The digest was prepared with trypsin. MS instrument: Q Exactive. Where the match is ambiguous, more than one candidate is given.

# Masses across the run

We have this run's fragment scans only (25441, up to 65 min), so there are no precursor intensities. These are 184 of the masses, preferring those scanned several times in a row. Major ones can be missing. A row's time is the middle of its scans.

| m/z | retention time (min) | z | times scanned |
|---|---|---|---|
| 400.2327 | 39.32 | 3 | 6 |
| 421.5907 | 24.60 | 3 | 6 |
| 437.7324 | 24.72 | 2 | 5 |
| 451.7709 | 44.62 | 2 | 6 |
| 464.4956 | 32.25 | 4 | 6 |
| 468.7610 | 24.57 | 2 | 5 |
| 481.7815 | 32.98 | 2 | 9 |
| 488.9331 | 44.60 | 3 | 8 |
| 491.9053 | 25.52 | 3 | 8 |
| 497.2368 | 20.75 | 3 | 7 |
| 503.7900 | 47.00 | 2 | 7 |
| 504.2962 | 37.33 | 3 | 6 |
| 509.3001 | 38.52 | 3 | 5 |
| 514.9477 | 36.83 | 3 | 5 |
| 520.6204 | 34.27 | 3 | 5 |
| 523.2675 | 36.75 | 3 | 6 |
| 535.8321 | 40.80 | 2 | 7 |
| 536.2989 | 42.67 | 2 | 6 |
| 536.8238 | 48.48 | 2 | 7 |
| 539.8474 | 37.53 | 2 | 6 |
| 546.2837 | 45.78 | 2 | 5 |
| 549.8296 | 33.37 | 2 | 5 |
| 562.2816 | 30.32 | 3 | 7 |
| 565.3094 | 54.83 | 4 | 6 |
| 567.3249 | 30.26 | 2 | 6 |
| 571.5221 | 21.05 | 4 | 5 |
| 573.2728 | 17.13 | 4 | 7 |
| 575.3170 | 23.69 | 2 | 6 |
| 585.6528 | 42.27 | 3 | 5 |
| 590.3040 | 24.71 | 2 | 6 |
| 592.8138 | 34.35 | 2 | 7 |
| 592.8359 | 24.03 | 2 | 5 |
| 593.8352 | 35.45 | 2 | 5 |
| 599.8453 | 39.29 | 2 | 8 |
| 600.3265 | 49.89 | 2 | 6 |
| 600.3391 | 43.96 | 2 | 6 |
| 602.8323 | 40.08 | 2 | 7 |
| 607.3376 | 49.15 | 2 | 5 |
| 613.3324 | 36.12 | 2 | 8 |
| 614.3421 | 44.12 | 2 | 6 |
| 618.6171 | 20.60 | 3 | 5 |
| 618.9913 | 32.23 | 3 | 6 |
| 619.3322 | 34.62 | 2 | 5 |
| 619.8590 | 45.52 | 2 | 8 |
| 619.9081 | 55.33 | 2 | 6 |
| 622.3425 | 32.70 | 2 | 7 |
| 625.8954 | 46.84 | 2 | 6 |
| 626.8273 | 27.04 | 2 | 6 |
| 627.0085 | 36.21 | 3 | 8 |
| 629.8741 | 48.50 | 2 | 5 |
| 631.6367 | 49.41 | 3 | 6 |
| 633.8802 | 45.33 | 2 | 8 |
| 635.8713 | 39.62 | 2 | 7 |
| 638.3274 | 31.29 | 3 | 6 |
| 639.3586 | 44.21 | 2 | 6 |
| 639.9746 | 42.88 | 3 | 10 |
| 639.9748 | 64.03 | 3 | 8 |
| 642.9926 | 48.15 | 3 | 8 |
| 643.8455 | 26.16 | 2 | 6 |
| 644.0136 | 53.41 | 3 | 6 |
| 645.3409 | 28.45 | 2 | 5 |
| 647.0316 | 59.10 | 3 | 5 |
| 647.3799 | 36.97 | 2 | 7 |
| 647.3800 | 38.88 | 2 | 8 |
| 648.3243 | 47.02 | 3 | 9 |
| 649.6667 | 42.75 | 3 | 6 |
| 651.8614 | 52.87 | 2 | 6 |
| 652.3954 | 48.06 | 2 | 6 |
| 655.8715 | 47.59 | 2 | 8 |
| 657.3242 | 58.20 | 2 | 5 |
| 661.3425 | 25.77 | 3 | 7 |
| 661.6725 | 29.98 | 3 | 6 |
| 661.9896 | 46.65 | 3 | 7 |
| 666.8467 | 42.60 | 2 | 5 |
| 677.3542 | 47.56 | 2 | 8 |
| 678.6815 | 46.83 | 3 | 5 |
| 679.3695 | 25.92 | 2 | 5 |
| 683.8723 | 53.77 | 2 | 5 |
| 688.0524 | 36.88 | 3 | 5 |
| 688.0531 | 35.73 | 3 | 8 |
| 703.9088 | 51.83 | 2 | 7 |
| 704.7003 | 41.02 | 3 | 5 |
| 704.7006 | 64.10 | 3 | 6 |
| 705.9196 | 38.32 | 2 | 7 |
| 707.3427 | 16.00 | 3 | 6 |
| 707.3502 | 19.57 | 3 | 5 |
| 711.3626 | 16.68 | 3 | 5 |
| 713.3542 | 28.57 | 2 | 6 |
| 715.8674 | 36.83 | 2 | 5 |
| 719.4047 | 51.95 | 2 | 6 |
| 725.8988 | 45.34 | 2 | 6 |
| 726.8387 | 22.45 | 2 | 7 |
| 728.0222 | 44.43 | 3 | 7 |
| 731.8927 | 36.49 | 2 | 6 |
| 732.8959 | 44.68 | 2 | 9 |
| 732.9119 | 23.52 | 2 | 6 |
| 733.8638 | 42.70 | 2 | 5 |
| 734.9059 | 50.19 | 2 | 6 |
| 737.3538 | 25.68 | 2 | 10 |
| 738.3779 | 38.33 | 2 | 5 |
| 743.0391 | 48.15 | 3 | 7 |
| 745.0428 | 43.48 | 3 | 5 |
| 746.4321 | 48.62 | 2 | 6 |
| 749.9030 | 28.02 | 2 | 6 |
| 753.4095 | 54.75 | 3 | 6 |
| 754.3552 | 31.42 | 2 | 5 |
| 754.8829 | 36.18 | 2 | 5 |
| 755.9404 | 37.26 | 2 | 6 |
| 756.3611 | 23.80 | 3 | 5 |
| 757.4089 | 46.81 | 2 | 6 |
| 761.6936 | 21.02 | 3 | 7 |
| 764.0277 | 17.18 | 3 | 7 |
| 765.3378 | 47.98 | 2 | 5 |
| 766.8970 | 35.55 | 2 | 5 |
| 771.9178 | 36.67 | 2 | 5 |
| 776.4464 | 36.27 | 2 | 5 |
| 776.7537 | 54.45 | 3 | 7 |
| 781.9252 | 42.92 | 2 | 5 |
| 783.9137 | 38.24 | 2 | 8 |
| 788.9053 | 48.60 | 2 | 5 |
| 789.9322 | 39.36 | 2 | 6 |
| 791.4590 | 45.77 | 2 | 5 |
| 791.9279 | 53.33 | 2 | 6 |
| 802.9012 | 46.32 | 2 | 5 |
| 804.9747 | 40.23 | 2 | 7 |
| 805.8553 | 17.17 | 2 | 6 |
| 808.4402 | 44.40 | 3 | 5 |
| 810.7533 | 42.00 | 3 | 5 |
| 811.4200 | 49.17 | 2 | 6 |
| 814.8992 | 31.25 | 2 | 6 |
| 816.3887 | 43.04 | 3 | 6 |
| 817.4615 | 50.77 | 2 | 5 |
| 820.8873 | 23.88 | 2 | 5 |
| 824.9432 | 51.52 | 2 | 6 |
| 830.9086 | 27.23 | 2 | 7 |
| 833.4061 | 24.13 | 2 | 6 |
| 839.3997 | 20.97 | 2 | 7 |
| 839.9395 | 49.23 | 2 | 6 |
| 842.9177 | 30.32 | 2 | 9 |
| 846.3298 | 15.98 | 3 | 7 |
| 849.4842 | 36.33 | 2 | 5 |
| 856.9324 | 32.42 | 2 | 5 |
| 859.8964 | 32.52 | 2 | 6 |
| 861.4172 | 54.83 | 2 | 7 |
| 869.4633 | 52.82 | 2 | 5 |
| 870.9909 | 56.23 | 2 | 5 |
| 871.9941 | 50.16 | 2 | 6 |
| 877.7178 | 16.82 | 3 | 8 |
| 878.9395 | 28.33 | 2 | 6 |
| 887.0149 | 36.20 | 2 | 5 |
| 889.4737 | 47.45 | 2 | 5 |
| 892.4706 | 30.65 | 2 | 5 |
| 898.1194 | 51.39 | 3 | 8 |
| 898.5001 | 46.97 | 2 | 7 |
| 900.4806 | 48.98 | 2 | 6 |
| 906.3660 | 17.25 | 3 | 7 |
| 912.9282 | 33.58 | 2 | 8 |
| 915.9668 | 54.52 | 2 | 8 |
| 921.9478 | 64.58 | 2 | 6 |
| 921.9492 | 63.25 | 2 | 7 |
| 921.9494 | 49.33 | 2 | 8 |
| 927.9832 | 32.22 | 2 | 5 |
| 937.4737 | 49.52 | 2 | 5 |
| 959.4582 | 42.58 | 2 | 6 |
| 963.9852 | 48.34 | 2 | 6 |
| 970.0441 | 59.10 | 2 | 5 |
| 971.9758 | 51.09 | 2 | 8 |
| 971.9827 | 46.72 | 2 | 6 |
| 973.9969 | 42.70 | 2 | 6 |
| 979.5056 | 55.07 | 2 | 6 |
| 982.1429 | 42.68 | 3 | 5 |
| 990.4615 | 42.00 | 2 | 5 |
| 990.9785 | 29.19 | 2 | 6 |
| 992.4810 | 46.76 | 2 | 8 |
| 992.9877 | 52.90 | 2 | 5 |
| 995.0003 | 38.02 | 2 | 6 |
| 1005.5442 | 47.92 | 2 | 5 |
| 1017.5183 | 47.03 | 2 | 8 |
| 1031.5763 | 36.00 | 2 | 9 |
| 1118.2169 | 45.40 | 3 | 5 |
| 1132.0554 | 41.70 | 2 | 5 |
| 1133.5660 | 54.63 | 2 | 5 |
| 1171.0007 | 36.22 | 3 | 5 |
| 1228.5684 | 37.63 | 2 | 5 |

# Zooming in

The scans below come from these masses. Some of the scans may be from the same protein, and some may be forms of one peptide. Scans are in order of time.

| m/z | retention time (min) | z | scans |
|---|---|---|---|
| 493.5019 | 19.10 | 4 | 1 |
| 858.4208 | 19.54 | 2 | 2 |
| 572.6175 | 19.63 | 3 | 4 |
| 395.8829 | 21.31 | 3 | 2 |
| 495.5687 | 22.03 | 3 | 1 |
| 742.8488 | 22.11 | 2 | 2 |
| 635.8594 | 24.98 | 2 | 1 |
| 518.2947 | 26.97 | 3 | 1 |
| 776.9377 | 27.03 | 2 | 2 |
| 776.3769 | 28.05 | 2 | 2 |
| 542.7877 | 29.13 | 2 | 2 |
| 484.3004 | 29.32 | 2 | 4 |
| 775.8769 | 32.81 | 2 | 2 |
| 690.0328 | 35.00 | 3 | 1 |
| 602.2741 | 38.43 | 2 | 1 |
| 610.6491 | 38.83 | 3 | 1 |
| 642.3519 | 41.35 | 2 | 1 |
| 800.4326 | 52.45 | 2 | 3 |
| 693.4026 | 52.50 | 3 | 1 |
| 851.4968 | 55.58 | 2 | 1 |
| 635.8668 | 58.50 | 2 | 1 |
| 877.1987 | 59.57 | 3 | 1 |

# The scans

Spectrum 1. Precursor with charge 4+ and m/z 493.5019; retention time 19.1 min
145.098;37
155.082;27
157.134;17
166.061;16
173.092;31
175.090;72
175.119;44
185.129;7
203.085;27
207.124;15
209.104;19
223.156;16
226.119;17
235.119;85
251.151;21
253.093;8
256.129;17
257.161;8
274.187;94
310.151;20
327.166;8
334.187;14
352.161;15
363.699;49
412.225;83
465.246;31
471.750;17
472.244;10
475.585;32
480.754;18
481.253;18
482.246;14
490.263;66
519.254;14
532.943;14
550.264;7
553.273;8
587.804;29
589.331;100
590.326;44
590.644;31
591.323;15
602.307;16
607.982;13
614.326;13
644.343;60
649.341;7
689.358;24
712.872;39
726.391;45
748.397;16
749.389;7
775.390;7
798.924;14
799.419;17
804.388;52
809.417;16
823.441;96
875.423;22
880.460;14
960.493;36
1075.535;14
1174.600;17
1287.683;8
Best candidate: MATATAHLVDHPHVSEVR
Confidence: 0.99
Alternative assignments: none
Fragment matches: 175.119 (y1) | 274.187 (y2) | 490.263 (y4) | 589.331 (y5) | 726.391 (y6) | 363.699 (y6²⁺) | 823.441 (y7) | 412.225 (y7²⁺) | 960.493 (y8) | 480.754 (y8²⁺) | 1075.535 (y9) | 1174.600 (y10) | 587.804 (y10²⁺) | 1287.683 (y11) | 644.343 (y11²⁺) | 712.872 (y12²⁺) | 475.585 (y12³⁺) | 748.397 (y13²⁺) | 798.924 (y14²⁺) | 532.943 (y14³⁺) | 203.085 (b2) | 257.161 (y2-NH3) | 471.750 (y8-H2O²⁺) | 175.090 (a2) | 145.098 (int. AT-CO) | 155.082 (int. AT-H2O) | 173.092 (int. AT) | 207.124 (int. HP-CO) | 209.104 (int. AH) | 223.156 (int. HL-CO) | 235.119 (int. HP) | 251.151 (int. HL) | 253.093 (int. DH) | 310.151 (int. TAH) | 334.187 (int. PHV) | 352.161 (int. VDH) | 465.246 (int. HLVD) | 550.264 (int. PHVSE) | 481.253 (y8²⁺ 13C) | 799.419 (y14²⁺ 13C)

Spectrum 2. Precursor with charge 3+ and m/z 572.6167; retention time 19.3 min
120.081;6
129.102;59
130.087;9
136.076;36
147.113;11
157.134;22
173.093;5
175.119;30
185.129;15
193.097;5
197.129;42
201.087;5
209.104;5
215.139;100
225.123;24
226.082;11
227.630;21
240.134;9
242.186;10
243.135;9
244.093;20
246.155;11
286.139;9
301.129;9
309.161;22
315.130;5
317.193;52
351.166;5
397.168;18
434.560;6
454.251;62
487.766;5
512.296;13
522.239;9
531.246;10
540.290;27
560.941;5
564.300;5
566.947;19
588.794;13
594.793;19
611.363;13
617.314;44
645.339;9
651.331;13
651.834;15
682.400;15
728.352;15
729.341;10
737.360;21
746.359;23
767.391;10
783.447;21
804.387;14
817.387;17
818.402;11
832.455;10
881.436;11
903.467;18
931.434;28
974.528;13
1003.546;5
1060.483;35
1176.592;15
Best candidate: ELGDLKENAEYHAAR
Confidence: 0.99
Alternative assignments: none
Fragment matches: 175.119 (y1) | 246.155 (y2) | 317.193 (y3) | 454.251 (y4) | 227.630 (y4²⁺) | 617.314 (y5) | 309.161 (y5²⁺) | 746.359 (y6) | 817.387 (y7) | 931.434 (y8) | 1060.483 (y9) | 594.793 (y10²⁺) | 651.331 (y11²⁺) | 737.360 (y13²⁺) | 243.135 (b2) | 728.352 (y6-H2O) | 729.341 (y6-NH3) | 522.239 (y9-NH3²⁺) | 225.123 (b2-H2O) | 397.168 (b4-H2O) | 767.391 (b7-H2O) | 881.436 (b8-H2O) | 215.139 (a2) | 566.947 (precursor-NH3³⁺) | 173.093 (int. AE-CO) | 201.087 (int. AE) | 209.104 (int. HA) | 226.082 (int. EN-H2O) | 242.186 (int. LK) | 244.093 (int. EN) | 286.139 (int. LGD) | 301.129 (int. YH) | 315.130 (int. ENA) | 136.076 (imm. Y) | 651.834 (y11²⁺ 13C)

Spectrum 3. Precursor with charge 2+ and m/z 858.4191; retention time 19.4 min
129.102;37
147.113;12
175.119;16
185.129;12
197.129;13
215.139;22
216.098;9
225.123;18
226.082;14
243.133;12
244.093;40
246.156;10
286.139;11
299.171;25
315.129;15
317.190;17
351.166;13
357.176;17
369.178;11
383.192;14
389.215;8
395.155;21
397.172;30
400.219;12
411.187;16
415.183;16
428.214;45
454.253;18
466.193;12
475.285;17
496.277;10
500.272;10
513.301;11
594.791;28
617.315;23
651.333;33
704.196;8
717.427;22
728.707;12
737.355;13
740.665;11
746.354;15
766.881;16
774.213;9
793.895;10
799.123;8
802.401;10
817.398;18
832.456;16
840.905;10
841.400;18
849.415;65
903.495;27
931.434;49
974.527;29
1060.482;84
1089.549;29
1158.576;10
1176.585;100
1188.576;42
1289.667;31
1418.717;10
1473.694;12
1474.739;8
Same neutral mass as scan 2, in a different charge state and at about the same time. Recurring here: scan 2's y5, y6, y7, y8, y9, y10²⁺, y11²⁺ and y13²⁺.
Best candidate: ELGDLKENAEYHAAR
Confidence: 0.99
Alternative assignments: none
Fragment matches: 175.119 (y1) | 246.156 (y2) | 317.190 (y3) | 454.253 (y4) | 617.315 (y5) | 746.354 (y6) | 817.398 (y7) | 931.434 (y8) | 1060.482 (y9) | 1188.576 (y10) | 594.791 (y10²⁺) | 651.333 (y11²⁺) | 1473.694 (y13) | 737.355 (y13²⁺) | 793.895 (y14²⁺) | 243.133 (b2) | 415.183 (b4) | 225.123 (b2-H2O) | 397.172 (b4-H2O) | 215.139 (a2) | 849.415 (precursor-H2O²⁺) | 216.098 (int. EN-CO) | 226.082 (int. EN-H2O) | 244.093 (int. EN) | 286.139 (int. LGD) | 315.129 (int. ENA)

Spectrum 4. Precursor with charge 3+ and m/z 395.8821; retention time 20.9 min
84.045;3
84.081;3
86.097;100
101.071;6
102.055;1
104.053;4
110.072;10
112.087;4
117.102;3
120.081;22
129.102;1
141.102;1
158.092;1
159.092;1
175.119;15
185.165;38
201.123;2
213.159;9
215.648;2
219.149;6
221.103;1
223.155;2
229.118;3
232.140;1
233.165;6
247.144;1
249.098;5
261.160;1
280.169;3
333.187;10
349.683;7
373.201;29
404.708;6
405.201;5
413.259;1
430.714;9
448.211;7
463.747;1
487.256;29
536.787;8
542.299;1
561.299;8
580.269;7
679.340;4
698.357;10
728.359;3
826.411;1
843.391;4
Best candidate: IFVQHIDTGR
Confidence: 0.99
Alternative assignments: none
Fragment matches: 175.119 (y1) | 232.140 (y2) | 333.187 (y3) | 448.211 (y4) | 561.299 (y5) | 698.357 (y6) | 349.683 (y6²⁺) | 826.411 (y7) | 261.160 (b2) | 158.092 (y1-NH3) | 404.708 (y7-H2O²⁺) | 405.201 (y7-NH3²⁺) | 233.165 (a2) | 201.123 (int. ID-CO) | 219.149 (int. FV-CO) | 229.118 (int. ID) | 247.144 (int. FV) | 84.045 (imm. Q-NH3) | 86.097 (imm. L/I) | 101.071 (imm. Q) | 110.072 (imm. H) | 112.087 (imm. R-NH3) | 120.081 (imm. F)

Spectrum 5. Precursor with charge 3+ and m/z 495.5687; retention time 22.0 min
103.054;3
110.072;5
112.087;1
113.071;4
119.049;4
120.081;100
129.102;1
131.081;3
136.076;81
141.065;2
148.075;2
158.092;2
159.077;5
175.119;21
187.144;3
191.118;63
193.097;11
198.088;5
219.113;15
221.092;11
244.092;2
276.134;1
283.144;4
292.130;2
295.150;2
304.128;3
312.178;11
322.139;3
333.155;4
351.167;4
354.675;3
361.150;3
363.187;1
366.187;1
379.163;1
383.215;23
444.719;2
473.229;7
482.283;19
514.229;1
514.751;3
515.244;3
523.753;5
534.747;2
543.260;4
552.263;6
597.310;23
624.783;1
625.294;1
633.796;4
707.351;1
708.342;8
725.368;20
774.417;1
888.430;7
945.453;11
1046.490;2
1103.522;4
Best candidate: AFYGTGYQDVAHR
Confidence: 0.99
Alternative assignments: none
Fragment matches: 175.119 (y1) | 312.178 (y2) | 383.215 (y3) | 482.283 (y4) | 597.310 (y5) | 725.368 (y6) | 363.187 (y6²⁺) | 888.430 (y7) | 444.719 (y7²⁺) | 945.453 (y8) | 473.229 (y8²⁺) | 1046.490 (y9) | 523.753 (y9²⁺) | 1103.522 (y10) | 552.263 (y10²⁺) | 633.796 (y11²⁺) | 219.113 (b2) | 158.092 (y1-NH3) | 295.150 (y2-NH3) | 366.187 (y3-NH3) | 707.351 (y6-H2O) | 708.342 (y6-NH3) | 354.675 (y6-NH3²⁺) | 514.751 (y9-H2O²⁺) | 515.244 (y9-NH3²⁺) | 543.260 (y10-H2O²⁺) | 191.118 (a2) | 131.081 (int. GT-CO) | 141.065 (int. GT-H2O) | 159.077 (int. GT) | 193.097 (int. YG-CO) | 221.092 (int. YG) | 244.092 (int. QD) | 292.130 (int. YQ) | 304.128 (int. YGT-H2O) | 322.139 (int. YGT) | 379.163 (int. YGTG) | 110.072 (imm. H) | 112.087 (imm. R-NH3) | 120.081 (imm. F) | 136.076 (imm. Y)

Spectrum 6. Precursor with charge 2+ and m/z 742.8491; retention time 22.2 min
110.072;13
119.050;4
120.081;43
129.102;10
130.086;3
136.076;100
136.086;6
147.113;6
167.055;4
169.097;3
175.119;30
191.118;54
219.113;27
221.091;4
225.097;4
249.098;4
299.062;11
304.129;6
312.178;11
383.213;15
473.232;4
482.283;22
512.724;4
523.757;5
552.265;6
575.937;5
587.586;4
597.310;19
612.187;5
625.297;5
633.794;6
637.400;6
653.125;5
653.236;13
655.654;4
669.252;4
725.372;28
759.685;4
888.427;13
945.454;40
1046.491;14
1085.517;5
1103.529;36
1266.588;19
Same neutral mass as scan 5, in a different charge state and at about the same time. Recurring here: scan 5's y7, y8, y8²⁺, y9, y9²⁺, y10, y10²⁺ and y11²⁺.
Best candidate: AFYGTGYQDVAHR
Confidence: 0.99
Alternative assignments: none
Fragment matches: 175.119 (y1) | 312.178 (y2) | 383.213 (y3) | 482.283 (y4) | 597.310 (y5) | 725.372 (y6) | 888.427 (y7) | 945.454 (y8) | 473.232 (y8²⁺) | 1046.491 (y9) | 523.757 (y9²⁺) | 1103.529 (y10) | 552.265 (y10²⁺) | 1266.588 (y11) | 633.794 (y11²⁺) | 219.113 (b2) | 1085.517 (y10-H2O) | 191.118 (a2) | 221.091 (int. YG) | 110.072 (imm. H) | 120.081 (imm. F) | 136.076 (imm. Y)

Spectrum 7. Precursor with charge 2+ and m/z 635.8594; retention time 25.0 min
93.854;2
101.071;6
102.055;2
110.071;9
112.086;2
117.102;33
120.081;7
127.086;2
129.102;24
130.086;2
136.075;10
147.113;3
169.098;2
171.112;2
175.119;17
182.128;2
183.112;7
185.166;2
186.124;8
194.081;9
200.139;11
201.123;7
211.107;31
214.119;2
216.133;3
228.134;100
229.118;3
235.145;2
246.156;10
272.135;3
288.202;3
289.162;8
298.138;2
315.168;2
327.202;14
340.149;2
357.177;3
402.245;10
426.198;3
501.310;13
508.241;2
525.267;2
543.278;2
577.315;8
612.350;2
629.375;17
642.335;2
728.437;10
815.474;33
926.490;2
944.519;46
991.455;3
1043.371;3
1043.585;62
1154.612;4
Best candidate: VQVESVQVLNR
Confidence: 0.99
Alternative assignments: none
Fragment matches: 175.119 (y1) | 289.162 (y2) | 402.245 (y3) | 501.310 (y4) | 629.375 (y5) | 728.437 (y6) | 815.474 (y7) | 944.519 (y8) | 1043.585 (y9) | 228.134 (b2) | 327.202 (b3) | 543.278 (b5) | 642.335 (b6) | 272.135 (y2-NH3) | 612.350 (y5-NH3) | 926.490 (y8-H2O) | 1154.612 (y10-NH3) | 577.315 (y10-H2O²⁺) | 211.107 (b2-NH3) | 525.267 (b5-H2O) | 200.139 (a2) | 201.123 (int. VE-CO) | 229.118 (int. VE) | 315.168 (int. SVQ) | 357.177 (int. QVE) | 101.071 (imm. Q) | 102.055 (imm. E) | 112.086 (imm. R-NH3)

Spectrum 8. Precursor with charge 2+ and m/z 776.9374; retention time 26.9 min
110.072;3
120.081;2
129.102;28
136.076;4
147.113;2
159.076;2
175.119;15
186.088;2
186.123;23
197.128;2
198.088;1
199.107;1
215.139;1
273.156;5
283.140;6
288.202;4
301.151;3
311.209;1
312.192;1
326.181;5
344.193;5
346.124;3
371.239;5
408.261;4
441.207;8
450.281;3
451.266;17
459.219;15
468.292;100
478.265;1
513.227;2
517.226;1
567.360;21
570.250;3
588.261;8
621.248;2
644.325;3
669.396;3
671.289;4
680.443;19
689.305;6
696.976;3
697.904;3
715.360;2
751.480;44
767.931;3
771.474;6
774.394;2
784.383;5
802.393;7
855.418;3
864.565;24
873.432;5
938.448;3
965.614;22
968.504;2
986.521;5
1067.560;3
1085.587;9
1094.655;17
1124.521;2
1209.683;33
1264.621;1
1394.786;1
Best candidate: ASGKDETIALVPPVR
Confidence: 0.99
Alternative assignments: none
Fragment matches: 175.119 (y1) | 371.239 (y3) | 468.292 (y4) | 567.360 (y5) | 680.443 (y6) | 751.480 (y7) | 864.565 (y8) | 965.614 (y9) | 1094.655 (y10) | 1209.683 (y11) | 669.396 (y12²⁺) | 1394.786 (y13) | 697.904 (y13²⁺) | 159.076 (b2) | 344.193 (b4) | 459.219 (b5) | 588.261 (b6) | 689.305 (b7) | 802.393 (b8) | 873.432 (b9) | 986.521 (b10) | 1085.587 (b11) | 450.281 (y4-H2O) | 451.266 (y4-NH3) | 198.088 (b3-H2O) | 326.181 (b4-H2O) | 441.207 (b5-H2O) | 570.250 (b6-H2O) | 784.383 (b8-H2O) | 855.418 (b9-H2O) | 968.504 (b10-H2O) | 774.394 (a8) | 767.931 (precursor-H2O²⁺) | 186.123 (int. GK) | 197.128 (int. VP) | 215.139 (int. TI) | 273.156 (int. SGK) | 301.151 (int. GKD) | 346.124 (int. DET)

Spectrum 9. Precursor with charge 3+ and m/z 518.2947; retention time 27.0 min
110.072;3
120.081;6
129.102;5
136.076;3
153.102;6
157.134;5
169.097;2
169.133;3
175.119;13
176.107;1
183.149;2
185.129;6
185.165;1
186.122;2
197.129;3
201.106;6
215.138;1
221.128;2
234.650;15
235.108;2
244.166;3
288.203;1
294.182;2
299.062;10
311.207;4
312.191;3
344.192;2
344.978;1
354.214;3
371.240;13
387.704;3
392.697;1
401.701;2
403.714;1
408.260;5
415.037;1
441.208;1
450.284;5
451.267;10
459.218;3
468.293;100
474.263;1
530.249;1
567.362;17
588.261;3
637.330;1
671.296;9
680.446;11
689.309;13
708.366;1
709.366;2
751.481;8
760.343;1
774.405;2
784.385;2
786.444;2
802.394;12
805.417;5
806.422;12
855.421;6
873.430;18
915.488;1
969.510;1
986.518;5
Same neutral mass as scan 8, at another charge and at about the same time. Recurring here: scan 8's b9, b10, y1, y3, y4, y5, y6 and y7.
Best candidate: ASGKDETIALVPPVR
Confidence: 0.99
Alternative assignments: none
Fragment matches: 175.119 (y1) | 371.240 (y3) | 186.122 (y3²⁺) | 468.293 (y4) | 234.650 (y4²⁺) | 567.362 (y5) | 680.446 (y6) | 751.481 (y7) | 344.192 (b4) | 459.218 (b5) | 588.261 (b6) | 689.309 (b7) | 802.394 (b8) | 401.701 (b8²⁺) | 873.430 (b9) | 986.518 (b10) | 354.214 (y3-NH3) | 450.284 (y4-H2O) | 451.267 (y4-NH3) | 441.208 (b5-H2O) | 671.296 (b7-H2O) | 784.385 (b8-H2O) | 392.697 (b8-H2O²⁺) | 855.421 (b9-H2O) | 157.134 (int. IA-CO) | 169.133 (int. VP-CO) | 185.129 (int. IA) | 197.129 (int. VP) | 215.138 (int. TI) | 294.182 (int. VPP)

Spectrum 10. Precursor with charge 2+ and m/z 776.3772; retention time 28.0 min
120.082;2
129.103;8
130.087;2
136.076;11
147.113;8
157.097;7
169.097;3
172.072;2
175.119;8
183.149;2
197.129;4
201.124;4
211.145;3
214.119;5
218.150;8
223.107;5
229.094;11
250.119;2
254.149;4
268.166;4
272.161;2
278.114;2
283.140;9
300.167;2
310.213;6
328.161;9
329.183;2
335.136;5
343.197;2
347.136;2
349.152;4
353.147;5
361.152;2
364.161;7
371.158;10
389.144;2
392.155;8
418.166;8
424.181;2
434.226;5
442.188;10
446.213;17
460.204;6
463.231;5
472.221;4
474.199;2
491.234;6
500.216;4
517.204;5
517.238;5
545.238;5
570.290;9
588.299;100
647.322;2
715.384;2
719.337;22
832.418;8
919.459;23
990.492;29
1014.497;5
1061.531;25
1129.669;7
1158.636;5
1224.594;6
Best candidate: VGGNYAASLMP(+15.99)GAEAK
Confidence: 0.98
Alternative assignments: none
Fragment matches: 147.113 (y1) | 218.150 (y2) | 588.299 (y6) | 719.337 (y7) | 832.418 (y8) | 919.459 (y9) | 990.492 (y10) | 1061.531 (y11) | 1224.594 (y12) | 157.097 (b2) | 214.119 (b3) | 328.161 (b4) | 130.087 (y1-NH3) | 201.124 (y2-NH3) | 329.183 (y3-H2O) | 570.290 (y6-H2O) | 474.199 (b5-NH3) | 545.238 (b6-NH3) | 129.103 (a2) | 300.167 (a4) | 172.072 (int. GN) | 229.094 (int. GGN) | 250.119 (int. NY-CO) | 254.149 (int. ASL-H2O) | 272.161 (int. ASL) | 278.114 (int. NY) | 335.136 (int. GNY) | 343.197 (int. AASL) | 349.152 (int. NYA) | 371.158 (int. P(+15.99)GAE) | 392.155 (int. GGNY) | 136.076 (imm. Y)

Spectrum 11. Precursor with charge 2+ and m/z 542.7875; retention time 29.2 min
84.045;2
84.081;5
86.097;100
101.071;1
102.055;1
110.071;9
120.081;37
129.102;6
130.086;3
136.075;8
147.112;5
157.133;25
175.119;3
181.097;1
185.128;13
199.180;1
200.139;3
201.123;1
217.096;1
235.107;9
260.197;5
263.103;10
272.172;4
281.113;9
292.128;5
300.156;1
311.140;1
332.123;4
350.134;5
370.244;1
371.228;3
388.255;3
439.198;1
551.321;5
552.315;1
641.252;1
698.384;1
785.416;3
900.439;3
Best candidate: IADSFYQLK
Confidence: 0.99
Alternative assignments: none
Fragment matches: 147.112 (y1) | 260.197 (y2) | 388.255 (y3) | 551.321 (y4) | 698.384 (y5) | 785.416 (y6) | 900.439 (y7) | 185.128 (b2) | 300.156 (b3) | 129.102 (y1-H2O) | 130.086 (y1-NH3) | 370.244 (y3-H2O) | 371.228 (y3-NH3) | 157.133 (a2) | 217.096 (int. SF-H2O) | 235.107 (int. SF) | 292.128 (int. YQ) | 311.140 (int. FY) | 332.123 (int. DSF-H2O) | 350.134 (int. DSF) | 439.198 (int. FYQ) | 84.045 (imm. Q-NH3) | 84.081 (imm. K-NH3) | 86.097 (imm. L/I) | 101.071 (imm. Q) | 120.081 (imm. F) | 136.075 (imm. Y)

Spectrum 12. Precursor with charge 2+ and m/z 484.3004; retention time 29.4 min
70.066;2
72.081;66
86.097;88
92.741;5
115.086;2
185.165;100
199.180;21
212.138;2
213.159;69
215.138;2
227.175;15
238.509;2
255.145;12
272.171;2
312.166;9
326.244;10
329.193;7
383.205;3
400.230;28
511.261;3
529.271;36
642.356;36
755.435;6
Best candidate: none found

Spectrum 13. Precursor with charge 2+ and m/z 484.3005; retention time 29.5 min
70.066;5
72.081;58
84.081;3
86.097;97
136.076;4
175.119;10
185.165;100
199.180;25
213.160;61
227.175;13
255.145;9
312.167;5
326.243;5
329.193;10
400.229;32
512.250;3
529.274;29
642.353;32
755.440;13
Best candidate: LVLQLPER
Confidence: 0.45
Alternative assignments: something unlisted (0.55)
Fragment matches: 175.119 (y1) | 642.353 (y5) | 755.440 (y6) | 213.160 (b2) | 326.243 (b3) | 185.165 (a2) | 70.066 (imm. P) | 72.081 (imm. V) | 86.097 (imm. L/I)

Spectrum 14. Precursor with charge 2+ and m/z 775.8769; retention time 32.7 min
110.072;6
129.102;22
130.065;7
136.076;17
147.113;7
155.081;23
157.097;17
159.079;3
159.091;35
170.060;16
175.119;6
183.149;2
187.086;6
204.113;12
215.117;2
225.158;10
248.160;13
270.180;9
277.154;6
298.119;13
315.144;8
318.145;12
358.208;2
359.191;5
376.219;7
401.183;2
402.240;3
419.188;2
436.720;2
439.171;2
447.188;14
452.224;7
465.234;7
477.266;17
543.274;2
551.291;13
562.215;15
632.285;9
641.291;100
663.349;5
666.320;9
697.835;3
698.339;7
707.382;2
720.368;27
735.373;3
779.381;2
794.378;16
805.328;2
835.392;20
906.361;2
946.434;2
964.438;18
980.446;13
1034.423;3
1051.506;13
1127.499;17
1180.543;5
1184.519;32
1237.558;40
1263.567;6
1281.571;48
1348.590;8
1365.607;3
Best candidate: GVLPGYEDGWTQTK
Confidence: 0.99
Alternative assignments: none
Fragment matches: 147.113 (y1) | 248.160 (y2) | 376.219 (y3) | 477.266 (y4) | 663.349 (y5) | 720.368 (y6) | 835.392 (y7) | 964.438 (y8) | 1127.499 (y9) | 1184.519 (y10) | 1281.571 (y11) | 641.291 (y11²⁺) | 697.835 (y12²⁺) | 157.097 (b2) | 270.180 (b3) | 358.208 (y3-H2O) | 359.191 (y3-NH3) | 946.434 (y8-H2O) | 1263.567 (y11-H2O) | 632.285 (y11-H2O²⁺) | 129.102 (a2) | 155.081 (int. PG) | 318.145 (int. PGY) | 447.188 (int. PGYE) | 562.215 (int. PGYED) | 136.076 (imm. Y) | 159.091 (imm. W)

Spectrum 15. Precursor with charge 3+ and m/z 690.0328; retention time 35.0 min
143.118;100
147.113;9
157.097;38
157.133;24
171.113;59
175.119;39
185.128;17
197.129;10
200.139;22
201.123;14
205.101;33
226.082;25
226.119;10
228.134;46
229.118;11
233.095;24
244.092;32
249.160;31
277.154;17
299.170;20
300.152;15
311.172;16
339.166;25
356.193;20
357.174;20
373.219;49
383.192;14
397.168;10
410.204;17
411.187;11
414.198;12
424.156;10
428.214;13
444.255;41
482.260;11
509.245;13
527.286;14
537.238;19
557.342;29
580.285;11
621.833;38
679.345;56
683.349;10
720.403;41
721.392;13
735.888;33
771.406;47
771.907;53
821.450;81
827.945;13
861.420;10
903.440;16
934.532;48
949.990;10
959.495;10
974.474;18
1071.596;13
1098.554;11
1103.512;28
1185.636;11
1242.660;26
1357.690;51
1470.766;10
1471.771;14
Best candidate: AVENLALDGGGHLTYLAPTR
Confidence: 0.99
Alternative assignments: none
Fragment matches: 175.119 (y1) | 373.219 (y3) | 444.255 (y4) | 557.342 (y5) | 720.403 (y6) | 821.450 (y7) | 934.532 (y8) | 1071.596 (y9) | 1185.636 (y11) | 1242.660 (y12) | 621.833 (y12²⁺) | 1357.690 (y13) | 679.345 (y13²⁺) | 1470.766 (y14) | 735.888 (y14²⁺) | 771.406 (y15²⁺) | 827.945 (y16²⁺) | 171.113 (b2) | 300.152 (b3) | 414.198 (b4) | 527.286 (b5) | 356.193 (y3-NH3) | 397.168 (b4-NH3) | 143.118 (a2) | 157.133 (int. LA-CO) | 185.128 (int. LA) | 200.139 (int. NL-CO) | 201.123 (int. VE-CO) | 226.082 (int. EN-H2O) | 228.134 (int. NL) | 229.118 (int. VE) | 244.092 (int. EN) | 249.160 (int. YL-CO) | 277.154 (int. YL) | 299.170 (int. NLA) | 339.166 (int. ENL-H2O) | 357.174 (int. ENL) | 428.214 (int. ENLA) | 771.907 (y15²⁺ 13C) | 1471.771 (y14 13C)

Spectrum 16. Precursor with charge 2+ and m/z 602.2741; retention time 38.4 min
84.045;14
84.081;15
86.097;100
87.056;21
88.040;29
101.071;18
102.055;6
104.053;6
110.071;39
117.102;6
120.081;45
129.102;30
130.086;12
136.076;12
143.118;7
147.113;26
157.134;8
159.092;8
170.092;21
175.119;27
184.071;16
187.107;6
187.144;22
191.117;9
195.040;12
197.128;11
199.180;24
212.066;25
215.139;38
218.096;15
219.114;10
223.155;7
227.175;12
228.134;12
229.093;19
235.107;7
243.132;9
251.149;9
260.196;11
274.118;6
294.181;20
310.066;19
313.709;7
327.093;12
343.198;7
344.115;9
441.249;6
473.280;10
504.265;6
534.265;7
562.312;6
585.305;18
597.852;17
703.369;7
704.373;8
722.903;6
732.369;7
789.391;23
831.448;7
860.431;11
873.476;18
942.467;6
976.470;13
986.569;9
Best candidate: NNDAGFGSFFK
Confidence: 0.99
Alternative assignments: none
Fragment matches: 147.113 (y1) | 294.181 (y2) | 441.249 (y3) | 585.305 (y5) | 732.369 (y6) | 789.391 (y7) | 860.431 (y8) | 229.093 (b2) | 129.102 (y1-H2O) | 130.086 (y1-NH3) | 212.066 (b2-NH3) | 327.093 (b3-NH3) | 87.056 (a1) | 84.081 (imm. K-NH3) | 88.040 (imm. D) | 120.081 (imm. F)

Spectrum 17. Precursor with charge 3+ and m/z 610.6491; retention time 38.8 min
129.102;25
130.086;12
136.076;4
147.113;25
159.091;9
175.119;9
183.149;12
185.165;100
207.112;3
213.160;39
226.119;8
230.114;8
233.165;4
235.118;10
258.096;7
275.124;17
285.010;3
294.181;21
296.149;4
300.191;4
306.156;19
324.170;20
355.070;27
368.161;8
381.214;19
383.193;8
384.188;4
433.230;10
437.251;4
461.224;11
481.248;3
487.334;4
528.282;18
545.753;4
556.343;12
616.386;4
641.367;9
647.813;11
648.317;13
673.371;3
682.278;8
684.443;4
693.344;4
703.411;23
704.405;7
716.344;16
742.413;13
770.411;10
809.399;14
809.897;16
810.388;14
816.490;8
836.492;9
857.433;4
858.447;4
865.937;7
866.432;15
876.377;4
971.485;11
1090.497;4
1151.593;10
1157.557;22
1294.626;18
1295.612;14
Best candidate: VLSVHHWNDTLFSFK
Confidence: 0.99
Alternative assignments: none
Fragment matches: 147.113 (y1) | 294.181 (y2) | 381.214 (y3) | 528.282 (y4) | 641.367 (y5) | 742.413 (y6) | 857.433 (y7) | 971.485 (y8) | 1157.557 (y9) | 1294.626 (y10) | 647.813 (y10²⁺) | 716.344 (y11²⁺) | 809.399 (y13²⁺) | 865.937 (y14²⁺) | 213.160 (b2) | 300.191 (b3) | 673.371 (b6) | 129.102 (y1-H2O) | 130.086 (y1-NH3) | 185.165 (a2) | 275.124 (int. HH) | 437.251 (int. LSVH) | 461.224 (int. SVHH) | 159.091 (imm. W) | 648.317 (y10²⁺ 13C) | 809.897 (y13²⁺ 13C)

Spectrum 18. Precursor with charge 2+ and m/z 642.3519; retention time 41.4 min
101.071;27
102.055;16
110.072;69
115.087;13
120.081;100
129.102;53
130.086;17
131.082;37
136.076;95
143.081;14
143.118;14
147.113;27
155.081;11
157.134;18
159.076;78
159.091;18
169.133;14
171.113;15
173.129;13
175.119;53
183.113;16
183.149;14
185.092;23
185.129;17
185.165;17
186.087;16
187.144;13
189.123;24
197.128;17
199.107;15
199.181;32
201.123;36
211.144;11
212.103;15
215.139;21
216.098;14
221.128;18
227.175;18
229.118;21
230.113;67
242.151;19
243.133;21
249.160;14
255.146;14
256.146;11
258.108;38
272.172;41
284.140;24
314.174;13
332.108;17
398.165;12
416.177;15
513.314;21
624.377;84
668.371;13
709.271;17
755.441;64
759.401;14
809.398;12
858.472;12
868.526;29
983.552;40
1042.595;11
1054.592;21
Best candidate: SAAADILEQLPR
Confidence: 0.99
Alternative assignments: none
Fragment matches: 175.119 (y1) | 272.172 (y2) | 513.314 (y4) | 755.441 (y6) | 868.526 (y7) | 983.552 (y8) | 1054.592 (y9) | 159.076 (b2) | 230.113 (b3) | 416.177 (b5) | 255.146 (y2-NH3) | 212.103 (b3-H2O) | 398.165 (b5-H2O) | 131.082 (a2) | 258.108 (int. AAD) | 101.071 (imm. Q) | 102.055 (imm. E)

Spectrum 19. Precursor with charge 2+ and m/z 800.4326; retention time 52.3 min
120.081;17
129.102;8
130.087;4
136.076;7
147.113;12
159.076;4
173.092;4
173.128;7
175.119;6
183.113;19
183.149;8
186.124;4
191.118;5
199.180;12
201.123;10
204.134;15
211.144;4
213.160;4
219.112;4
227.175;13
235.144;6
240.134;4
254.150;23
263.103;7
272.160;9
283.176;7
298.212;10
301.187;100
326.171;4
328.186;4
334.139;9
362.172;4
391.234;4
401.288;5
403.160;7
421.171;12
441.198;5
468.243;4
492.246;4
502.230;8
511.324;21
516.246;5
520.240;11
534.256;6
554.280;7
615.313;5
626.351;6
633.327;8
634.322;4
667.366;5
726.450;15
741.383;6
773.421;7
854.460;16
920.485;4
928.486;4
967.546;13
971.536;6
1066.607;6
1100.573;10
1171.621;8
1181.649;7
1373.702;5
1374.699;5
Best candidate: ISAFDVILDDPIPGK
Confidence: 0.99
Alternative assignments: none
Fragment matches: 147.113 (y1) | 204.134 (y2) | 301.187 (y3) | 511.324 (y5) | 626.351 (y6) | 741.383 (y7) | 854.460 (y8) | 967.546 (y9) | 1066.607 (y10) | 1181.649 (y11) | 201.123 (b2) | 272.160 (b3) | 534.256 (b5) | 633.327 (b6) | 129.102 (y1-H2O) | 130.087 (y1-NH3) | 186.124 (y2-H2O) | 283.176 (y3-H2O) | 183.113 (b2-H2O) | 254.150 (b3-H2O) | 516.246 (b5-H2O) | 615.313 (b6-H2O) | 173.128 (a2) | 159.076 (int. SA) | 183.149 (int. PI-CO) | 191.118 (int. AF-CO) | 211.144 (int. PI) | 213.160 (int. VI) | 219.112 (int. AF) | 263.103 (int. FD) | 326.171 (int. DPI) | 328.186 (int. DVI) | 334.139 (int. AFD) | 362.172 (int. FDV) | 421.171 (int. SAFD) | 441.198 (int. LDDP) | 120.081 (imm. F)
Probable co-eluting peptide: LIAMAENMPIDILR, charge 2, m/z 800.43; its peaks: 175.119 (y1) | 227.175 (b2) | 298.212 (b3) | 401.288 (y3) | 726.450 (y6) | 971.536 (y8) | 1100.573 (y9) | 1171.621 (y10)

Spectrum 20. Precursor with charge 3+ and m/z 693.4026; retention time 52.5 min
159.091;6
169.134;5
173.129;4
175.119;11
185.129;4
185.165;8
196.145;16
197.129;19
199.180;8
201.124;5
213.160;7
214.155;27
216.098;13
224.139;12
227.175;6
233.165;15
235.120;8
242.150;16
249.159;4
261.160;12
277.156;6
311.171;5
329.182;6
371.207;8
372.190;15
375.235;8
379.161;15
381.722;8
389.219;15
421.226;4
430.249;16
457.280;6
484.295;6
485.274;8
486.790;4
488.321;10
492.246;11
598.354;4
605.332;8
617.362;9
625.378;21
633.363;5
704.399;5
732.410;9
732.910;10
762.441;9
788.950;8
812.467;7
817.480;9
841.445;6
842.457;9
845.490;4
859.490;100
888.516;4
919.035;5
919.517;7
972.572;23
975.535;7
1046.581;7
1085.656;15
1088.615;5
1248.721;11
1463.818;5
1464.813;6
Best candidate: QLFILSQYLLPHHLLSR
Confidence: 0.99
Alternative assignments: none
Fragment matches: 175.119 (y1) | 375.235 (y3) | 488.321 (y4) | 625.378 (y5) | 762.441 (y6) | 381.722 (y6²⁺) | 859.490 (y7) | 430.249 (y7²⁺) | 972.572 (y8) | 486.790 (y8²⁺) | 1085.656 (y9) | 1248.721 (y10) | 1463.818 (y12) | 732.410 (y12²⁺) | 788.950 (y13²⁺) | 845.490 (y14²⁺) | 919.035 (y15²⁺) | 242.150 (b2) | 389.219 (b3) | 842.457 (y7-NH3) | 224.139 (b2-H2O) | 371.207 (b3-H2O) | 372.190 (b3-NH3) | 484.295 (b4-H2O) | 485.274 (b4-NH3) | 598.354 (b5-NH3) | 812.467 (b7-H2O) | 975.535 (b8-H2O) | 1088.615 (b9-H2O) | 214.155 (a2) | 173.129 (int. LS-CO) | 199.180 (int. IL-CO) | 201.124 (int. LS) | 216.098 (int. SQ) | 227.175 (int. IL) | 233.165 (int. LF-CO) | 235.120 (int. PH) | 249.159 (int. YL-CO) | 261.160 (int. LF) | 277.156 (int. YL) | 311.171 (int. LSQ-H2O) | 329.182 (int. LSQ) | 379.161 (int. SQY) | 492.246 (int. LSQY) | 732.910 (y12²⁺ 13C) | 1464.813 (y12 13C)

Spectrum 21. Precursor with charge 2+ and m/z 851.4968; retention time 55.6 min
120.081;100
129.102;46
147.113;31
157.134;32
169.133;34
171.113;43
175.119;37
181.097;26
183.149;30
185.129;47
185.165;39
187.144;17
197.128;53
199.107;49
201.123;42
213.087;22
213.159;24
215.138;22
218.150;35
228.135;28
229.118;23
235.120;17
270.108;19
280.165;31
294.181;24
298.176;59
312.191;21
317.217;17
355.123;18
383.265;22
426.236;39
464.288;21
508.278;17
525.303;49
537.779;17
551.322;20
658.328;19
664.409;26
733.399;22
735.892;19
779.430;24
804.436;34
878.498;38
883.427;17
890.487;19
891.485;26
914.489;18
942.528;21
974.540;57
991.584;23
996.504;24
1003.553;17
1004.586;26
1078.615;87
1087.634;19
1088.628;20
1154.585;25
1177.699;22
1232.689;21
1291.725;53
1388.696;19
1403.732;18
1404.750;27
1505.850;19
Best candidate: VPTINVSIVDLSFVAK
Confidence: 0.99
Alternative assignments: none
Fragment matches: 147.113 (y1) | 218.150 (y2) | 317.217 (y3) | 464.288 (y4) | 551.322 (y5) | 664.409 (y6) | 779.430 (y7) | 878.498 (y8) | 991.584 (y9) | 1078.615 (y10) | 1291.725 (y12) | 1505.850 (y14) | 197.128 (b2) | 298.176 (b3) | 525.303 (b5) | 129.102 (y1-H2O) | 201.123 (y2-NH3) | 280.165 (b3-H2O) | 508.278 (b5-NH3) | 169.133 (a2) | 171.113 (int. VA) | 181.097 (int. PT-H2O) | 185.165 (int. IV-CO) | 187.144 (int. TI-CO) | 199.107 (int. PT) | 213.159 (int. IV) | 215.138 (int. TI) | 228.135 (int. IN) | 229.118 (int. DL) | 294.181 (int. PTI-H2O) | 312.191 (int. PTI) | 426.236 (int. PTIN) | 120.081 (imm. F)

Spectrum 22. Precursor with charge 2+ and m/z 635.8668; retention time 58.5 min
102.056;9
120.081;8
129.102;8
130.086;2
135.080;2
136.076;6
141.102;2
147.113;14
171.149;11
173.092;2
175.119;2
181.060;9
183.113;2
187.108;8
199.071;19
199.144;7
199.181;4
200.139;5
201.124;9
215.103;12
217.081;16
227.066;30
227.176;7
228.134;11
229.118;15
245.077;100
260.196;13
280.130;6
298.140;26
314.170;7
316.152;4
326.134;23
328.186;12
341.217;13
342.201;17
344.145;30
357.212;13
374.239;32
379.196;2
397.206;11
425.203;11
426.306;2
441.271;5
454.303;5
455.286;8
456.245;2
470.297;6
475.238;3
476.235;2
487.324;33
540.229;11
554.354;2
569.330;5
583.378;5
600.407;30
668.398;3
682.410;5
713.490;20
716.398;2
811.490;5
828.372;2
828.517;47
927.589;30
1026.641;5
Best candidate: EDVVDILLNLK
Confidence: 0.99
Alternative assignments: none
Fragment matches: 147.113 (y1) | 260.196 (y2) | 374.239 (y3) | 487.324 (y4) | 600.407 (y5) | 713.490 (y6) | 828.517 (y7) | 927.589 (y8) | 245.077 (b2) | 344.145 (b3) | 129.102 (y1-H2O) | 130.086 (y1-NH3) | 357.212 (y3-NH3) | 470.297 (y4-NH3) | 583.378 (y5-NH3) | 811.490 (y7-NH3) | 455.286 (y8-H2O²⁺) | 227.066 (b2-H2O) | 326.134 (b3-H2O) | 425.203 (b4-H2O) | 540.229 (b5-H2O) | 102.056 (a1) | 217.081 (a2) | 316.152 (a3) | 171.149 (int. VV-CO) | 187.108 (int. DV-CO) | 199.144 (int. VV) | 199.181 (int. IL-CO) | 200.139 (int. LN-CO) | 201.124 (int. DI-CO) | 215.103 (int. DV) | 227.176 (int. IL) | 228.134 (int. LN) | 229.118 (int. DI) | 314.170 (int. DVV) | 328.186 (int. VDI) | 341.217 (int. LLN) | 342.201 (int. DIL) | 441.271 (int. VDIL) | 454.303 (int. ILLN)

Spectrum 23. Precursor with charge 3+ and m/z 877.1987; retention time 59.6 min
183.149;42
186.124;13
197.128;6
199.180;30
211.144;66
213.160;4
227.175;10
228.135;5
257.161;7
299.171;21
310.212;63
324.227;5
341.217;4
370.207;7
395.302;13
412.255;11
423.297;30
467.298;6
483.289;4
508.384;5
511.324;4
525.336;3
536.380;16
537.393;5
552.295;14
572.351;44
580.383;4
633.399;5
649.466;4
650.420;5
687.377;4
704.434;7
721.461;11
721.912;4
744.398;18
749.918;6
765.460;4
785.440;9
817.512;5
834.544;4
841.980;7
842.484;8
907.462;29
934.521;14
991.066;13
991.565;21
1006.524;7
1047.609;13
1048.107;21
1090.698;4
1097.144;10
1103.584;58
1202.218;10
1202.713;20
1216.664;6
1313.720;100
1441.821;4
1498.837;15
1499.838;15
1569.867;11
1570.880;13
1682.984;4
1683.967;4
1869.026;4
Best candidate: LIPLVILNALAGKPLPVYGDGLQVR
Confidence: 0.99
Alternative assignments: none
Fragment matches: 572.351 (y5) | 687.377 (y6) | 744.398 (y7) | 907.462 (y8) | 1006.524 (y9) | 1103.584 (y10) | 552.295 (y10²⁺) | 1216.664 (y11) | 1313.720 (y12) | 1441.821 (y13) | 1498.837 (y14) | 749.918 (y14²⁺) | 1569.867 (y15) | 785.440 (y15²⁺) | 841.980 (y16²⁺) | 934.521 (y18²⁺) | 991.066 (y19²⁺) | 1047.609 (y20²⁺) | 1097.144 (y21²⁺) | 1202.218 (y23²⁺) | 227.175 (b2) | 324.227 (b3) | 536.380 (b5) | 649.466 (b6) | 257.161 (y2-NH3) | 650.420 (b13-NH3²⁺) | 199.180 (a2) | 508.384 (a5) | 183.149 (int. IP-CO) | 186.124 (int. GK) | 197.128 (int. PV) | 211.144 (int. IP) | 213.160 (int. LV) | 228.135 (int. LN) | 299.171 (int. LNA) | 310.212 (int. PLV) | 341.217 (int. ILN) | 370.207 (int. NALA) | 412.255 (int. ILNA) | 423.297 (int. IPLV) | 842.484 (y16²⁺ 13C) | 991.565 (y19²⁺ 13C) | 1048.107 (y20²⁺ 13C) | 1202.713 (y23²⁺ 13C) | 1499.838 (y14 13C) | 1570.880 (y15 13C)

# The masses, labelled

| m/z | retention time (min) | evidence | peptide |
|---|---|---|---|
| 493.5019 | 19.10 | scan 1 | MATATAHLVDHPHVSEVR |
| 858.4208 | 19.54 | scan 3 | ELGDLKENAEYHAAR |
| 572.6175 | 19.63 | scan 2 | ELGDLKENAEYHAAR |
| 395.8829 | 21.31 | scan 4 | IFVQHIDTGR |
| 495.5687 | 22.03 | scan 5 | AFYGTGYQDVAHR |
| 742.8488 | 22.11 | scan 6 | AFYGTGYQDVAHR |
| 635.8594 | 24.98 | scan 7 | VQVESVQVLNR |
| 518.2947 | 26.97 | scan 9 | ASGKDETIALVPPVR |
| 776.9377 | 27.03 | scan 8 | ASGKDETIALVPPVR |
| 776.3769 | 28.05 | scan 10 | VGGNYAASLMP(+15.99)GAEAK |
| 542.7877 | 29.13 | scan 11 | IADSFYQLK |
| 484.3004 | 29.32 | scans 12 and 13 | LVLQLPER (only a guess) |
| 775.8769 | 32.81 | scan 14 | GVLPGYEDGWTQTK |
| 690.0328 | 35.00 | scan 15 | AVENLALDGGGHLTYLAPTR |
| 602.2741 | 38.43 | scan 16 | NNDAGFGSFFK |
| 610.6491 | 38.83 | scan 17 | VLSVHHWNDTLFSFK |
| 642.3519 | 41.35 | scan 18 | SAAADILEQLPR |
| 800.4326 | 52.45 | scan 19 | ISAFDVILDDPIPGK |
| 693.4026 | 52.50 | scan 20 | QLFILSQYLLPHHLLSR |
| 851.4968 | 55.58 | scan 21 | VPTINVSIVDLSFVAK |
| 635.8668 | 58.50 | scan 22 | EDVVDILLNLK |
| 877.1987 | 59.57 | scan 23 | LIPLVILNALAGKPLPVYGDGLQVR |